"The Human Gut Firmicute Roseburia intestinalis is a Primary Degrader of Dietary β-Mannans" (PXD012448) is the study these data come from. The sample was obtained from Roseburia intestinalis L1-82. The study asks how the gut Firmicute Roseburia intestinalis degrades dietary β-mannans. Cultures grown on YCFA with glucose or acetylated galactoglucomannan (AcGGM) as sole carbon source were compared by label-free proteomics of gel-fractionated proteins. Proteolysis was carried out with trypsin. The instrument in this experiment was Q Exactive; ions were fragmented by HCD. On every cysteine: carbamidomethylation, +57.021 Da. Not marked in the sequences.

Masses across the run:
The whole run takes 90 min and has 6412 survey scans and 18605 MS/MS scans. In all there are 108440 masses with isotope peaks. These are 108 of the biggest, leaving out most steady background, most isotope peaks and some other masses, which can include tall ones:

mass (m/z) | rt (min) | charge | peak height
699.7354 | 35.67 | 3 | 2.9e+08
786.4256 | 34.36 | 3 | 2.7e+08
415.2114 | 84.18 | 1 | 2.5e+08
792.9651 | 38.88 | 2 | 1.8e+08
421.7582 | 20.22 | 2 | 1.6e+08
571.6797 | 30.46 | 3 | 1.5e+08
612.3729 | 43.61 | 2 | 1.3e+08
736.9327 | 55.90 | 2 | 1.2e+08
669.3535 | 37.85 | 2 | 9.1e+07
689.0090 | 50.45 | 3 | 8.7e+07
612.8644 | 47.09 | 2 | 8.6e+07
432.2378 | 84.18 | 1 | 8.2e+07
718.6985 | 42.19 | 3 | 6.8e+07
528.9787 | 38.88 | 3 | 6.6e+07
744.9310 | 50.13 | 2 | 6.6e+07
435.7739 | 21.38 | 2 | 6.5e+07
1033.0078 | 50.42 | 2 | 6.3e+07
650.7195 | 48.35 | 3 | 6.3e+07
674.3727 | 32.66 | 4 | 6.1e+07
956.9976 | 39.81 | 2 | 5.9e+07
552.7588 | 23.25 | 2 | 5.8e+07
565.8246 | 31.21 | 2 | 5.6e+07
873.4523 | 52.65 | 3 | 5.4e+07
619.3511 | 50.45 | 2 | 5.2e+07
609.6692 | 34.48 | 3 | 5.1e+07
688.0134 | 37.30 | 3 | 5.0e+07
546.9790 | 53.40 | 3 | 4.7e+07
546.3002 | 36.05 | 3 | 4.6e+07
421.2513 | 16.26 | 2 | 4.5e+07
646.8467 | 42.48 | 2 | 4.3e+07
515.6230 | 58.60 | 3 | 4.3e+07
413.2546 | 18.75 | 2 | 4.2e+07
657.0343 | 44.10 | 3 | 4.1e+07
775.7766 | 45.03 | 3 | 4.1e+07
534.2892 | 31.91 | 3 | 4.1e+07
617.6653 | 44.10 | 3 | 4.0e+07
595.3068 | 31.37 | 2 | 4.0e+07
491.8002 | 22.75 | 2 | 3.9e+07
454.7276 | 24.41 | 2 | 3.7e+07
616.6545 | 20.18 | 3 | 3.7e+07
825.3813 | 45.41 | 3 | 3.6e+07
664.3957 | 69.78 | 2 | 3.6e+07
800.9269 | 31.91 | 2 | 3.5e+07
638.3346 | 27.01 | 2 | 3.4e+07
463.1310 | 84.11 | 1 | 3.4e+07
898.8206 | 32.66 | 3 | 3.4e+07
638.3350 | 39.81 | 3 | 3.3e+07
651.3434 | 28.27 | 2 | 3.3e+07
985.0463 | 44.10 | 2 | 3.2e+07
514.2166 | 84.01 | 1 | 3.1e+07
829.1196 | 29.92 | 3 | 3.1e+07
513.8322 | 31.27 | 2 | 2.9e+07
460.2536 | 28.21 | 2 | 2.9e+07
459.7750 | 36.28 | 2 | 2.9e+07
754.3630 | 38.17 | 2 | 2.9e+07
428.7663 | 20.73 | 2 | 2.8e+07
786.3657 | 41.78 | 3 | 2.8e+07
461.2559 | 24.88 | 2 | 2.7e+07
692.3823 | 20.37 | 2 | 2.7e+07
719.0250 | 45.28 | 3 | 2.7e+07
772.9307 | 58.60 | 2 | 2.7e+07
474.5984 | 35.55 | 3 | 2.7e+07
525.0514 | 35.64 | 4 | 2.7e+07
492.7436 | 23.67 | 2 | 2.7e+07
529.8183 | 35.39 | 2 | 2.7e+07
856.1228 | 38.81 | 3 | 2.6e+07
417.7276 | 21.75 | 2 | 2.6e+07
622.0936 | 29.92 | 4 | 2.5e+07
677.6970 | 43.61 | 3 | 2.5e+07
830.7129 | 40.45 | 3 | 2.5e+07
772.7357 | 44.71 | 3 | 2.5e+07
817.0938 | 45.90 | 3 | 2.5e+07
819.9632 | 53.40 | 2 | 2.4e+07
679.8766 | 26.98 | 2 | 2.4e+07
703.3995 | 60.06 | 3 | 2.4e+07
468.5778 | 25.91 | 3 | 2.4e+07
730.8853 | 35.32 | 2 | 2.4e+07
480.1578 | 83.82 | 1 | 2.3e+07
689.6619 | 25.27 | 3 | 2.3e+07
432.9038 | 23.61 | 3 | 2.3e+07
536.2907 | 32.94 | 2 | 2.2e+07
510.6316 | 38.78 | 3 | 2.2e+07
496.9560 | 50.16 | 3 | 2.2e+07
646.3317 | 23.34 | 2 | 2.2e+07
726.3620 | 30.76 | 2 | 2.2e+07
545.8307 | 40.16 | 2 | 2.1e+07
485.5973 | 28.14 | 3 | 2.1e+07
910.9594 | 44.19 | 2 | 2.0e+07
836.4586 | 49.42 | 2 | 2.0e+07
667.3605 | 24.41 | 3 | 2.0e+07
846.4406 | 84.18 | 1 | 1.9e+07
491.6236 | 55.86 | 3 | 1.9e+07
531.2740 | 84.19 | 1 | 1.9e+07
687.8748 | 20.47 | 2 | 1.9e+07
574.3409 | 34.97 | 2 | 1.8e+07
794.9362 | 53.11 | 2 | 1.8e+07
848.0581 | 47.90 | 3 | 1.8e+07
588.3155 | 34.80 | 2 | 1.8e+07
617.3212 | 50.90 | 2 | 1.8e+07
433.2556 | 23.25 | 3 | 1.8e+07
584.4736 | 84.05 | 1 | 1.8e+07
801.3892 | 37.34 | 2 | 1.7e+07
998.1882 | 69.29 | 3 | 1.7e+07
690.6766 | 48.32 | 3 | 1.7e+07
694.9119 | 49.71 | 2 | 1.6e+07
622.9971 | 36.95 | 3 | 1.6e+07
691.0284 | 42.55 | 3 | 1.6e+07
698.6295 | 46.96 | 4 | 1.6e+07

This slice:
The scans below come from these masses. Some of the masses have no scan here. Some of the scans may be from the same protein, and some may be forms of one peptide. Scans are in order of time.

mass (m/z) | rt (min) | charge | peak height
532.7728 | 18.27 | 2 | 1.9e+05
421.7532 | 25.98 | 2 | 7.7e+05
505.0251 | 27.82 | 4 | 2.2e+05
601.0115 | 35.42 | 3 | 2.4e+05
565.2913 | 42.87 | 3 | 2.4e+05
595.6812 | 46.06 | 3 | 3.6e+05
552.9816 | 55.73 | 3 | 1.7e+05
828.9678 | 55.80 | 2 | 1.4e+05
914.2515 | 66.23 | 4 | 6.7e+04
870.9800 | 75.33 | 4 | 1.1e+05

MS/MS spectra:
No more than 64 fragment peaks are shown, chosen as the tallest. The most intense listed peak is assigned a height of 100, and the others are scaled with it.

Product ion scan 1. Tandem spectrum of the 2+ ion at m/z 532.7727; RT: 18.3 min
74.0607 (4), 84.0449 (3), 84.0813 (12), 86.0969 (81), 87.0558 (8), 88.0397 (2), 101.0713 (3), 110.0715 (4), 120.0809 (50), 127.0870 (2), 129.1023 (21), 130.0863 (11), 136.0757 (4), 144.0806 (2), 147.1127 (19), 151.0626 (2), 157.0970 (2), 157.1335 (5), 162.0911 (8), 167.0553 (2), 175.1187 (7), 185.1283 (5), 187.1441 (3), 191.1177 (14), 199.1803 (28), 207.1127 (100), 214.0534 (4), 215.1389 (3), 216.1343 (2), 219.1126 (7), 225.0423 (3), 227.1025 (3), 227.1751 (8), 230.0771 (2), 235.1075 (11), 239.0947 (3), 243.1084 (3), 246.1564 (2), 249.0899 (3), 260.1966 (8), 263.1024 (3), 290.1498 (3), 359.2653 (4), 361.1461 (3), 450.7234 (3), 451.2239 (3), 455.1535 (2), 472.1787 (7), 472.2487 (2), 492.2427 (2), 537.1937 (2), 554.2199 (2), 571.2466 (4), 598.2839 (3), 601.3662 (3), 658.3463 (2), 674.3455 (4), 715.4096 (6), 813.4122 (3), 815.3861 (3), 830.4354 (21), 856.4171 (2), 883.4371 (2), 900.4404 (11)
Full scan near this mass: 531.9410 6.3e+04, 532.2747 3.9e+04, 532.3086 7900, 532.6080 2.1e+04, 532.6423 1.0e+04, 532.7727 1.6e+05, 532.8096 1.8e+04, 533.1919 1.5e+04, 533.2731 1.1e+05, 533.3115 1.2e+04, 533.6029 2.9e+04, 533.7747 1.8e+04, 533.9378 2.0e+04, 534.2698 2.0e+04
Assigned peaks:
  147.1127 y1
  260.1966 y2
  359.2653 y3
  601.3662 y5
  715.4096 y6
  830.4354 y7
  235.1075 b2
  129.1023 y1-H2O
  130.0863 y1-NH3
  813.4122 y7-NH3
  207.1127 a2
  230.0771 internal-DN
  243.1084 internal-NQ
  263.1024 internal-FD
  472.1787 internal-DNNQ
  84.0449 Q-NH3 immonium
  84.0813 K-NH3 immonium
  86.0969 L/I immonium
  87.0558 N immonium
  88.0397 D immonium
  101.0713 Q immonium
  120.0809 F immonium
Best match: SFDNNQVLK (prob. 0.99)
Source protein: ABC transporter, ATP-binding protein (tcyC, C7GCP4)

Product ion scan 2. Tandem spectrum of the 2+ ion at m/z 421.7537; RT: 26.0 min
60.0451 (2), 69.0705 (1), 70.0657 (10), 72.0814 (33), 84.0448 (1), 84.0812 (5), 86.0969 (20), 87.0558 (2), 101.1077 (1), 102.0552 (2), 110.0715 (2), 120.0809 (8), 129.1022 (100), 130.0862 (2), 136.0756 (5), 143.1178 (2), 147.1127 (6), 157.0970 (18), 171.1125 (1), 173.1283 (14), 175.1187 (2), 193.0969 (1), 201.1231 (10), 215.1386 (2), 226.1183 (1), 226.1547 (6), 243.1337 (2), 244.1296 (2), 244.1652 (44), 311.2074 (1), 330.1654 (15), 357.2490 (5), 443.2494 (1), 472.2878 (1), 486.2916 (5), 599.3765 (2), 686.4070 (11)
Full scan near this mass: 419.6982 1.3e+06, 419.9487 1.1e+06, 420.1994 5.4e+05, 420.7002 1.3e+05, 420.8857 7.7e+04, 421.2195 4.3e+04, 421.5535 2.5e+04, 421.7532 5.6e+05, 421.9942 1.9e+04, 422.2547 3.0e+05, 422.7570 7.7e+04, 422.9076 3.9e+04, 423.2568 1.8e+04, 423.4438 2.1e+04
Assigned peaks:
  147.1127 y1
  244.1652 y2
  357.2490 y3
  486.2916 y4
  599.3765 y5
  686.4070 y6
  157.0970 b2
  244.1296 b3
  130.0862 y1-NH3
  226.1547 y2-H2O
  226.1183 b3-H2O
  129.1022 a2
  173.1283 internal-SL-CO
  201.1231 internal-SL
  215.1386 internal-LE-CO
  243.1337 internal-LE
  330.1654 internal-SLE
  443.2494 internal-SLEI
  60.0451 S immonium
  70.0657 P immonium
  72.0814 V immonium
  84.0448 E-H2O immonium
  84.0812 K-NH3 immonium
  86.0969 L/I immonium
  101.1077 K immonium
  102.0552 E immonium
Best match: GVSLEIPK (prob. 0.99)
Source protein: ABC transporter, ATP-binding protein (tcyC, C7GCP4)

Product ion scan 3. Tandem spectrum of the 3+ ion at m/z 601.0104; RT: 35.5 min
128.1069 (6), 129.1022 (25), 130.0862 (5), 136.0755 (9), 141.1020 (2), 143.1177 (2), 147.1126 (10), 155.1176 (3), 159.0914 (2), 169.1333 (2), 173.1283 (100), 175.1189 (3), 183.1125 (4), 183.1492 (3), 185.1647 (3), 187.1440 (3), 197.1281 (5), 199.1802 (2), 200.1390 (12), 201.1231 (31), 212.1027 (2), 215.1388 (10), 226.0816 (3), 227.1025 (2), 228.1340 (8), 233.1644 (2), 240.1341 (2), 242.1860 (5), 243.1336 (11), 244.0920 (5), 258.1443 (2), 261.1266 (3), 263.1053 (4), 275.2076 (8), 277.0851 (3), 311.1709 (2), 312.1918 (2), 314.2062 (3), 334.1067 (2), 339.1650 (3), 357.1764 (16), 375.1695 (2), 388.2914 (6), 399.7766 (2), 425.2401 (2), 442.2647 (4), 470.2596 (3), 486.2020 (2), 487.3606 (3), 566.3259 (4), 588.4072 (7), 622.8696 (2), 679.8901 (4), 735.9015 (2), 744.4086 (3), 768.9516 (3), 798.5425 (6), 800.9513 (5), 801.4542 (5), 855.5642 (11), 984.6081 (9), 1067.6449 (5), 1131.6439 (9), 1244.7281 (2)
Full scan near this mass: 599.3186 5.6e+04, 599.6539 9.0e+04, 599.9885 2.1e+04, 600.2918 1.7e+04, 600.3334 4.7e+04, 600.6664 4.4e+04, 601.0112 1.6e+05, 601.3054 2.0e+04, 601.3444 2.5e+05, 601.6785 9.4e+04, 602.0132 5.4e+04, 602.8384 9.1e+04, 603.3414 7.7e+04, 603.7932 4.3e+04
Assigned peaks:
  147.1126 y1
  275.2076 y2
  388.2914 y3
  487.3606 y4
  588.4072 y5
  798.5425 y7
  399.7766 y7(2+)
  855.5642 y8
  984.6081 y9
  1131.6439 y10
  566.3259 y10(2+)
  1244.7281 y11
  622.8696 y11(2+)
  679.8901 y12(2+)
  744.4086 y13(2+)
  800.9513 y14(2+)
  201.1231 b2
  314.2062 b3
  129.1022 y1-H2O
  130.0862 y1-NH3
  1067.6449 y10-CH4SO
  735.9015 y13-NH3(2+)
  768.9516 y14-CH4SO(2+)
  183.1125 b2-H2O
  425.2401 b4-H2O
  173.1283 a2
  187.1440 internal-IT-CO
  197.1281 internal-IT-H2O
  200.1390 internal-NI-CO
  215.1388 internal-IT
  226.0816 internal-EN-H2O
  228.1340 internal-NI
  242.1860 internal-LK
  243.1336 internal-LE
  244.0920 internal-EN
  261.1266 internal-IM(+15.99)
  277.0851 internal-M(+15.99)E
  312.1918 internal-PIT
  334.1067 internal-M(+15.99)EG
  339.1650 internal-LEN-H2O
  357.1764 internal-LEN
  375.1695 internal-NIM(+15.99)
  470.2596 internal-LENI
  801.4542 y14(2+) 13C
Best match: TVLENIM(+15.99)EGPITVLKK (prob. 0.99)
Source protein: ABC transporter, ATP-binding protein (tcyC, C7GCP4)

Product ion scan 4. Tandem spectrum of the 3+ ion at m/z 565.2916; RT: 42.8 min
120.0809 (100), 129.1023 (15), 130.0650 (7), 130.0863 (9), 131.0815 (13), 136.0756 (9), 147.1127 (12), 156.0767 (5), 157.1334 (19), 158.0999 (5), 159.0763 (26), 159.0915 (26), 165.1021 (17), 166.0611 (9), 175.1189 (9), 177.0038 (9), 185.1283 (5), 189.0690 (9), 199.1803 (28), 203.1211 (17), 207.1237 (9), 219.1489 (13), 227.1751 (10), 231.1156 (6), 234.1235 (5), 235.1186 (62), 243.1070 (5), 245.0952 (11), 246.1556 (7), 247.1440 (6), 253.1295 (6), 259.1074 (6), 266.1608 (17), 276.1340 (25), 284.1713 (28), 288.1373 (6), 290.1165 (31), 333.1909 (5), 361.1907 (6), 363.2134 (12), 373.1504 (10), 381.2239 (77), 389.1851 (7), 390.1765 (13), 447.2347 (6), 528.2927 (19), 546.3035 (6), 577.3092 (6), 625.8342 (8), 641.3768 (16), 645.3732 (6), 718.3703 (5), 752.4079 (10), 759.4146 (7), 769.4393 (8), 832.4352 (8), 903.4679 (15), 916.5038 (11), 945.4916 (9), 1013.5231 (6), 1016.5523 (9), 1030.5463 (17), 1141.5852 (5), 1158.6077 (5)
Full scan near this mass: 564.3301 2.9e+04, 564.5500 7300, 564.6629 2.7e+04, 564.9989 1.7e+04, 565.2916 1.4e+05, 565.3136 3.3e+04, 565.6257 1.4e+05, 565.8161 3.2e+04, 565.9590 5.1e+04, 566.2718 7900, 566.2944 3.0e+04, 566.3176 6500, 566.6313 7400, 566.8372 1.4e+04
Assigned peaks:
  147.1127 y1
  284.1713 y2
  381.2239 y3
  528.2927 y4
  641.3768 y5
  769.4393 y6
  916.5038 y7
  1030.5463 y8
  1158.6077 y9
  159.0763 b2
  290.1165 b3
  389.1851 b4
  129.1023 y1-H2O
  130.0863 y1-NH3
  266.1608 y2-H2O
  363.2134 y3-H2O
  752.4079 y6-NH3
  1013.5231 y8-NH3
  1141.5852 y9-NH3
  131.0815 a2
  361.1907 a4
  189.0690 internal-GM
  203.1211 internal-MV-CO
  207.1237 internal-PH-CO
  219.1489 internal-VF-CO
  231.1156 internal-MV
  235.1186 internal-PH
  243.1070 internal-QN
  247.1440 internal-VF
  276.1340 internal-FQ
  288.1373 internal-GMV
  390.1765 internal-FQN
  120.0809 F immonium
Best match: TGMVFQNFQLFPHK (prob. 0.99)
Source protein: ABC transporter, ATP-binding protein (tcyC, C7GCP4)

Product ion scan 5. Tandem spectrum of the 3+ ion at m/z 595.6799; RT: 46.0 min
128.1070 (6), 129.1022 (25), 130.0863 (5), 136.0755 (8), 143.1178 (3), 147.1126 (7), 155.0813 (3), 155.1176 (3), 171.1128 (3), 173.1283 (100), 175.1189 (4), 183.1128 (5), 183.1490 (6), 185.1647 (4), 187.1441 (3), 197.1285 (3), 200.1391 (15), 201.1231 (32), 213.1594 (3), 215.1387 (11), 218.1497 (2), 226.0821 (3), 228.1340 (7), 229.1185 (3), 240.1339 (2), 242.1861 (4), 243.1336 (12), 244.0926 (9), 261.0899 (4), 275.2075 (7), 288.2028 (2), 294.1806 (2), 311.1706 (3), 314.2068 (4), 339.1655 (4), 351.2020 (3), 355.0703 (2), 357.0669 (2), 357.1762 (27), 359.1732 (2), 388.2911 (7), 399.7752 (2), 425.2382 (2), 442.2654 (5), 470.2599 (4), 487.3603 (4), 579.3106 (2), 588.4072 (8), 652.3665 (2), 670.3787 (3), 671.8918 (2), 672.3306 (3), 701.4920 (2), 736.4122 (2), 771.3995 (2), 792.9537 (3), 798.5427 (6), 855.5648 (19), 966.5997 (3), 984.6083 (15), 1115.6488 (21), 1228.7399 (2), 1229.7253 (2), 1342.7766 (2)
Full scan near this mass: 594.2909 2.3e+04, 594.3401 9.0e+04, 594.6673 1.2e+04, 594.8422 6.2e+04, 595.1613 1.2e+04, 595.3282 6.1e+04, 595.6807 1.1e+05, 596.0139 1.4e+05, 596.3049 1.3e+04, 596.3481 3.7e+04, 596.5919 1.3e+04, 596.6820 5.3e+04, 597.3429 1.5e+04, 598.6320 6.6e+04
Compared with scan 3, this peptide measures about 15.99 Da lighter. The peaks in common include that scan's y2, y3, y4, y5, y7, y7(2+), y8 and y9. Moved by the same mass, divided by the ion's charge: scan 3's y10 to 1115.6488, y11 to 1228.7399, y12(2+) to 671.8918, y13(2+) to 736.4122, y14(2+) to 792.9537.
Assigned peaks:
  147.1126 y1
  275.2075 y2
  388.2911 y3
  487.3603 y4
  588.4072 y5
  701.4920 y6
  798.5427 y7
  399.7752 y7(2+)
  855.5648 y8
  984.6083 y9
  1115.6488 y10
  1228.7399 y11
  1342.7766 y12
  671.8918 y12(2+)
  736.4122 y13(2+)
  792.9537 y14(2+)
  201.1231 b2
  314.2068 b3
  670.3787 b6
  129.1022 y1-H2O
  130.0863 y1-NH3
  966.5997 y9-H2O
  183.1128 b2-H2O
  425.2382 b4-H2O
  652.3665 b6-H2O
  173.1283 a2
  155.0813 internal-GP
  185.1647 internal-VL-CO
  187.1441 internal-IT-CO
  197.1285 internal-IT-H2O
  200.1391 internal-NI-CO
  213.1594 internal-VL
  215.1387 internal-IT
  226.0821 internal-EN-H2O
  228.1340 internal-NI
  242.1861 internal-LK
  243.1336 internal-LE
  244.0926 internal-EN
  261.0899 internal-ME
  339.1655 internal-LEN-H2O
  357.1762 internal-LEN
  359.1732 internal-NIM
  470.2599 internal-LENI
Best match: TVLENIMEGPITVLKK (prob. 0.99)
Source protein: ABC transporter, ATP-binding protein (tcyC, C7GCP4)

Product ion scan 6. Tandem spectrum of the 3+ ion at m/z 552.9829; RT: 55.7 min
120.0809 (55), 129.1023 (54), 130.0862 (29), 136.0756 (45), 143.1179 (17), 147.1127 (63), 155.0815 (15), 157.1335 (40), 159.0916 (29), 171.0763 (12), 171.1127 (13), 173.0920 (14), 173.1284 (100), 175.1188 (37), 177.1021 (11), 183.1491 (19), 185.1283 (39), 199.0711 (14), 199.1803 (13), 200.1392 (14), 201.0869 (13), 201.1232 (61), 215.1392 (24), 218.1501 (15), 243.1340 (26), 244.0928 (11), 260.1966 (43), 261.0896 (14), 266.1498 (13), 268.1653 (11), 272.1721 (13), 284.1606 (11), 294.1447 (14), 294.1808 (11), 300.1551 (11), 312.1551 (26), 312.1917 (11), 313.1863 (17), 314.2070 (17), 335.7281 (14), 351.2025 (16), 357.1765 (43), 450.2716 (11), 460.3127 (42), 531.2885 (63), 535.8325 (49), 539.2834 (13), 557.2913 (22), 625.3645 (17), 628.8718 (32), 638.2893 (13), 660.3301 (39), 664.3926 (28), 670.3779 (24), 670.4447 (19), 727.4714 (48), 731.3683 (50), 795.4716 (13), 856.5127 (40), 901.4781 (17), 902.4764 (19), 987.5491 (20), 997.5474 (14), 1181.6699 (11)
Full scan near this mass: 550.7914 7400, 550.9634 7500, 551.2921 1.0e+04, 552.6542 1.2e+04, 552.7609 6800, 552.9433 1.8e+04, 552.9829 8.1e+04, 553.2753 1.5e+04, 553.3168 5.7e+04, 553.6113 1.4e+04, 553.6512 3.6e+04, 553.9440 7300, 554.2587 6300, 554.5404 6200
Against scan 5, the neutral mass is about 128.09 Da lighter. The peaks in common include that scan's b2, b3, b6 and y1. Shifted by that mass, divided by the ion's charge: scan 5's y3 to 260.1966 (y2 here), y5 to 460.3127 (y4 here), y7 to 670.4447 (y6 here), y7(2+) to 335.7281 (y6(2+) here), y8 to 727.4714 (y7 here).
Assigned peaks:
  147.1127 y1
  260.1966 y2
  460.3127 y4
  670.4447 y6
  335.7281 y6(2+)
  727.4714 y7
  856.5127 y8
  987.5491 y9
  201.1232 b2
  314.2070 b3
  557.2913 b5
  670.3779 b6
  129.1023 y1-H2O
  130.0862 y1-NH3
  539.2834 b5-H2O
  173.1284 a2
  268.1653 internal-GPI
  294.1808 internal-PIT-H2O
  312.1917 internal-PIT
  357.1765 internal-LEN
Best match: TVLENIMEGPITVLK (prob. 0.99)
Source protein: ABC transporter, ATP-binding protein (tcyC, C7GCP4)

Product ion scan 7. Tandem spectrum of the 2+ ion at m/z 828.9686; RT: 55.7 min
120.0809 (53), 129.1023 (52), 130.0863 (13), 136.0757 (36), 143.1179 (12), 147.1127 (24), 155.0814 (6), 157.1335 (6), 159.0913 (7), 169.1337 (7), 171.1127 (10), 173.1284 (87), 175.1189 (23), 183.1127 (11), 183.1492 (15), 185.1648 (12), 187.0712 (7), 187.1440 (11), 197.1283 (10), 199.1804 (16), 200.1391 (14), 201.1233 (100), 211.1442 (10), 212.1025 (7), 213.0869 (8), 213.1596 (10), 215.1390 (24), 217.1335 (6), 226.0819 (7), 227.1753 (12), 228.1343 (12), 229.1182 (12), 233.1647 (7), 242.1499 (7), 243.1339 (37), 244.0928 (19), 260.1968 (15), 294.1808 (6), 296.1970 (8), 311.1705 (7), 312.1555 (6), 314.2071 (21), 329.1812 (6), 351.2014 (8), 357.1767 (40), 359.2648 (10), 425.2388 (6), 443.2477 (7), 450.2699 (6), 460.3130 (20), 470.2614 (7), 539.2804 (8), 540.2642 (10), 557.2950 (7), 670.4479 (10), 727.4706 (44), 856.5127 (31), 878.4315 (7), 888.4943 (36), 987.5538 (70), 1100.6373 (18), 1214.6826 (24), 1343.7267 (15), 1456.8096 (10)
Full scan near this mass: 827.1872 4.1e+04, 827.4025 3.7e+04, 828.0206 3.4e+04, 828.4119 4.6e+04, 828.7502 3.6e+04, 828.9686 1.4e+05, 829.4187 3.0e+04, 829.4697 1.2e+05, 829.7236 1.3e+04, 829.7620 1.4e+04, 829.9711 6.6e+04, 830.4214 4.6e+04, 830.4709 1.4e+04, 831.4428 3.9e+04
Same neutral mass as scan 6, in a different charge state and at about the same time. The peaks in common include that scan's b5, y1, y2, y4, y6, y7, y8 and y9.
Assigned peaks:
  147.1127 y1
  260.1968 y2
  359.2648 y3
  460.3130 y4
  670.4479 y6
  727.4706 y7
  856.5127 y8
  987.5538 y9
  1100.6373 y10
  1214.6826 y11
  1343.7267 y12
  1456.8096 y13
  201.1233 b2
  314.2071 b3
  443.2477 b4
  557.2950 b5
  129.1023 y1-H2O
  130.0863 y1-NH3
  183.1127 b2-H2O
  296.1970 b3-H2O
  425.2388 b4-H2O
  539.2804 b5-H2O
  540.2642 b5-NH3
  173.1284 a2
  155.0814 internal-GP
  183.1492 internal-PI-CO
  185.1648 internal-VL-CO
  187.0712 internal-EG
  187.1440 internal-IT-CO
  197.1283 internal-IT-H2O
  200.1391 internal-NI-CO
  211.1442 internal-PI
  213.1596 internal-VL
  215.1390 internal-IT
  226.0819 internal-EN-H2O
  228.1343 internal-NI
  243.1339 internal-LE
  244.0928 internal-EN
  357.1767 internal-LEN
  470.2614 internal-LENI
Best match: TVLENIMEGPITVLK (prob. 0.99)
Source protein: ABC transporter, ATP-binding protein (tcyC, C7GCP4)

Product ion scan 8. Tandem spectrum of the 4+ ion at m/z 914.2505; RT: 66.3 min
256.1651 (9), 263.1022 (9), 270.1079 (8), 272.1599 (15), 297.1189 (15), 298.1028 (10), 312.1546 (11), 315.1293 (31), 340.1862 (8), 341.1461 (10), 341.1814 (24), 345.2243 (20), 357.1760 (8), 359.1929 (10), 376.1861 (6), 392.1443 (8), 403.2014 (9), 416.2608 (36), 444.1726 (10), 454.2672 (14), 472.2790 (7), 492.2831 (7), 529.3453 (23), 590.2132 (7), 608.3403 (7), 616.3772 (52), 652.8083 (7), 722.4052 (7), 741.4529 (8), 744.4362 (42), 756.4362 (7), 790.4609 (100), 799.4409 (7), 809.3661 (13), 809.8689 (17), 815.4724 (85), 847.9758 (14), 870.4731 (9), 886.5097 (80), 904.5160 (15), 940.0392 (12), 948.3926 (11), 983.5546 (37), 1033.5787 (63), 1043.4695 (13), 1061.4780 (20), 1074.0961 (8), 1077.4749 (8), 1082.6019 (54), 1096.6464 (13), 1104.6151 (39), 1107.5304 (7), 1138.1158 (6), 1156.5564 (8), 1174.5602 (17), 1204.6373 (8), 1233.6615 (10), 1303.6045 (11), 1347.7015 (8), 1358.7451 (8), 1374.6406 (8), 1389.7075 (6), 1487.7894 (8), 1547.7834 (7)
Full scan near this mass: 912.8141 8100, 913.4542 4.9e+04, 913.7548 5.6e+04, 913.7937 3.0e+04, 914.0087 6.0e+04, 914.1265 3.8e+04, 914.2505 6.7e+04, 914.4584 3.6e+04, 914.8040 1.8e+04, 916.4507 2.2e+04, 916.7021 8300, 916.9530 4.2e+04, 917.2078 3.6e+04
Assigned peaks:
  790.4609 y13(2+)
  847.9758 y14(2+)
  904.5160 y15(2+)
  940.0392 y16(2+)
  1082.6019 y19(2+)
  1204.6373 y21(2+)
  256.1651 b3
  403.2014 b4
  870.4731 b8
  983.5546 b9
  492.2831 b9(2+)
  1096.6464 b10
  1358.7451 b12
  1487.7894 b13
  1547.7834 b28(2+)
  1074.0961 y19-NH3(2+)
  1138.1158 y20-H2O(2+)
  272.1599 internal-SAL
  340.1862 internal-PEL
  357.1760 internal-PTSA
  376.1861 internal-LFD
  392.1443 internal-FDE
Best match: ALAM(+15.99)KPELLLFDEPTSALDPELEVEVLNIIRR isolated at M+3 (prob. 0.90)
Source protein: ABC transporter, ATP-binding protein (tcyC, C7GCP4)

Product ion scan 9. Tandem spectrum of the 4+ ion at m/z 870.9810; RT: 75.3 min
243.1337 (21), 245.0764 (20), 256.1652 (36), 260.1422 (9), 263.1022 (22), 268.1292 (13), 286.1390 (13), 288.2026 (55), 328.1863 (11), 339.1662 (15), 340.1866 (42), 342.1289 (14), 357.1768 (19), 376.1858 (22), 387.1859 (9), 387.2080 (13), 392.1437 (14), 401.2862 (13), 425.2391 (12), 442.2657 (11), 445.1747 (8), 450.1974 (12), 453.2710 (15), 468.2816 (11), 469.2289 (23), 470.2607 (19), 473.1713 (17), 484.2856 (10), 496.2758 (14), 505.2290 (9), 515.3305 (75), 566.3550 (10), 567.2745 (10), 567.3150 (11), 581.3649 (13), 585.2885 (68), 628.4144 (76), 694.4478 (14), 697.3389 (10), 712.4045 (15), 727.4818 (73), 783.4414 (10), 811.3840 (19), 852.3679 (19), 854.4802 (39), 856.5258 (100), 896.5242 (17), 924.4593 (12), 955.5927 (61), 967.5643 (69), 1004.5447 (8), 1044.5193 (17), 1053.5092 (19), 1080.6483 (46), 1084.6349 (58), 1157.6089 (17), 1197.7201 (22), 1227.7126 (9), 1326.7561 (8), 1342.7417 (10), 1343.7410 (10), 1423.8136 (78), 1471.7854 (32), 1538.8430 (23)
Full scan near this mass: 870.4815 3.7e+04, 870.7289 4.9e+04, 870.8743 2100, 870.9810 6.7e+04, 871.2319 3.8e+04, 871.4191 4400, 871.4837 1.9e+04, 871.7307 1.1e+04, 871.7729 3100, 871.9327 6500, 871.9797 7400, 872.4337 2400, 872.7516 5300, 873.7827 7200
Assigned peaks:
  288.2026 y2
  401.2862 y3
  515.3305 y4
  628.4144 y5
  727.4818 y6
  856.5258 y7
  955.5927 y8
  1084.6349 y9
  1197.7201 y10
  1326.7561 y11
  1423.8136 y12
  712.4045 y12(2+)
  1538.8430 y13
  1004.5447 y18(2+)
  256.1652 b3
  387.2080 b4
  854.4802 b8
  967.5643 b9
  484.2856 b9(2+)
  1080.6483 b10
  1227.7126 b11
  1342.7417 b12
  1471.7854 b13
  243.1337 internal-EL
  245.0764 internal-DE
  260.1422 internal-MK
  263.1022 internal-FD
  268.1292 internal-PTS-H2O
  286.1390 internal-PTS
  328.1863 internal-VEV
  340.1866 internal-PEL
  342.1289 internal-DEP
  357.1768 internal-PTSA
  376.1858 internal-LFD
  387.1859 internal-SALD
  392.1437 internal-FDE
  453.2710 internal-PELL
  468.2816 internal-KPEL
  469.2289 internal-PELE
  470.2607 internal-PTSAL
  505.2290 internal-LFDE
  566.3550 internal-PELLL
  585.2885 internal-PTSALD
  697.3389 internal-PELEVE
  1343.7410 b12 13C
Best match: ALAMKPELLLFDEPTSALDPELEVEVLNIIR isolated at M+2 (prob. 0.99)
Source protein: ABC transporter, ATP-binding protein (tcyC, C7GCP4)

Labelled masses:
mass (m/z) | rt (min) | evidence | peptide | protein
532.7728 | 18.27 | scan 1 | SFDNNQVLK | tcyC
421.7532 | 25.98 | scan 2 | GVSLEIPK | tcyC
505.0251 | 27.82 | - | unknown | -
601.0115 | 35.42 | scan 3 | TVLENIM(+15.99)EGPITVLKK | tcyC
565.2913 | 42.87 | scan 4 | TGMVFQNFQLFPHK | tcyC
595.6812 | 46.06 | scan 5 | TVLENIMEGPITVLKK | tcyC
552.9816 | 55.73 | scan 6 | TVLENIMEGPITVLK | tcyC
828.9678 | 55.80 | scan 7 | TVLENIMEGPITVLK | tcyC
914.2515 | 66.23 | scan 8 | ALAM(+15.99)KPELLLFDEPTSALDPELEVEVLNIIRR isolated at M+3 | tcyC
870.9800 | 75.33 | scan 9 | ALAMKPELLLFDEPTSALDPELEVEVLNIIR isolated at M+2 | tcyC

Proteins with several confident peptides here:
- Scans 1, 2, 3, 4, 5, 6, 7, 8 and 9: 7 peptides of ABC transporter, ATP-binding protein (tcyC, C7GCP4). These scans cover residues 10-26, 87-116 and 158-189 of its 247 residues.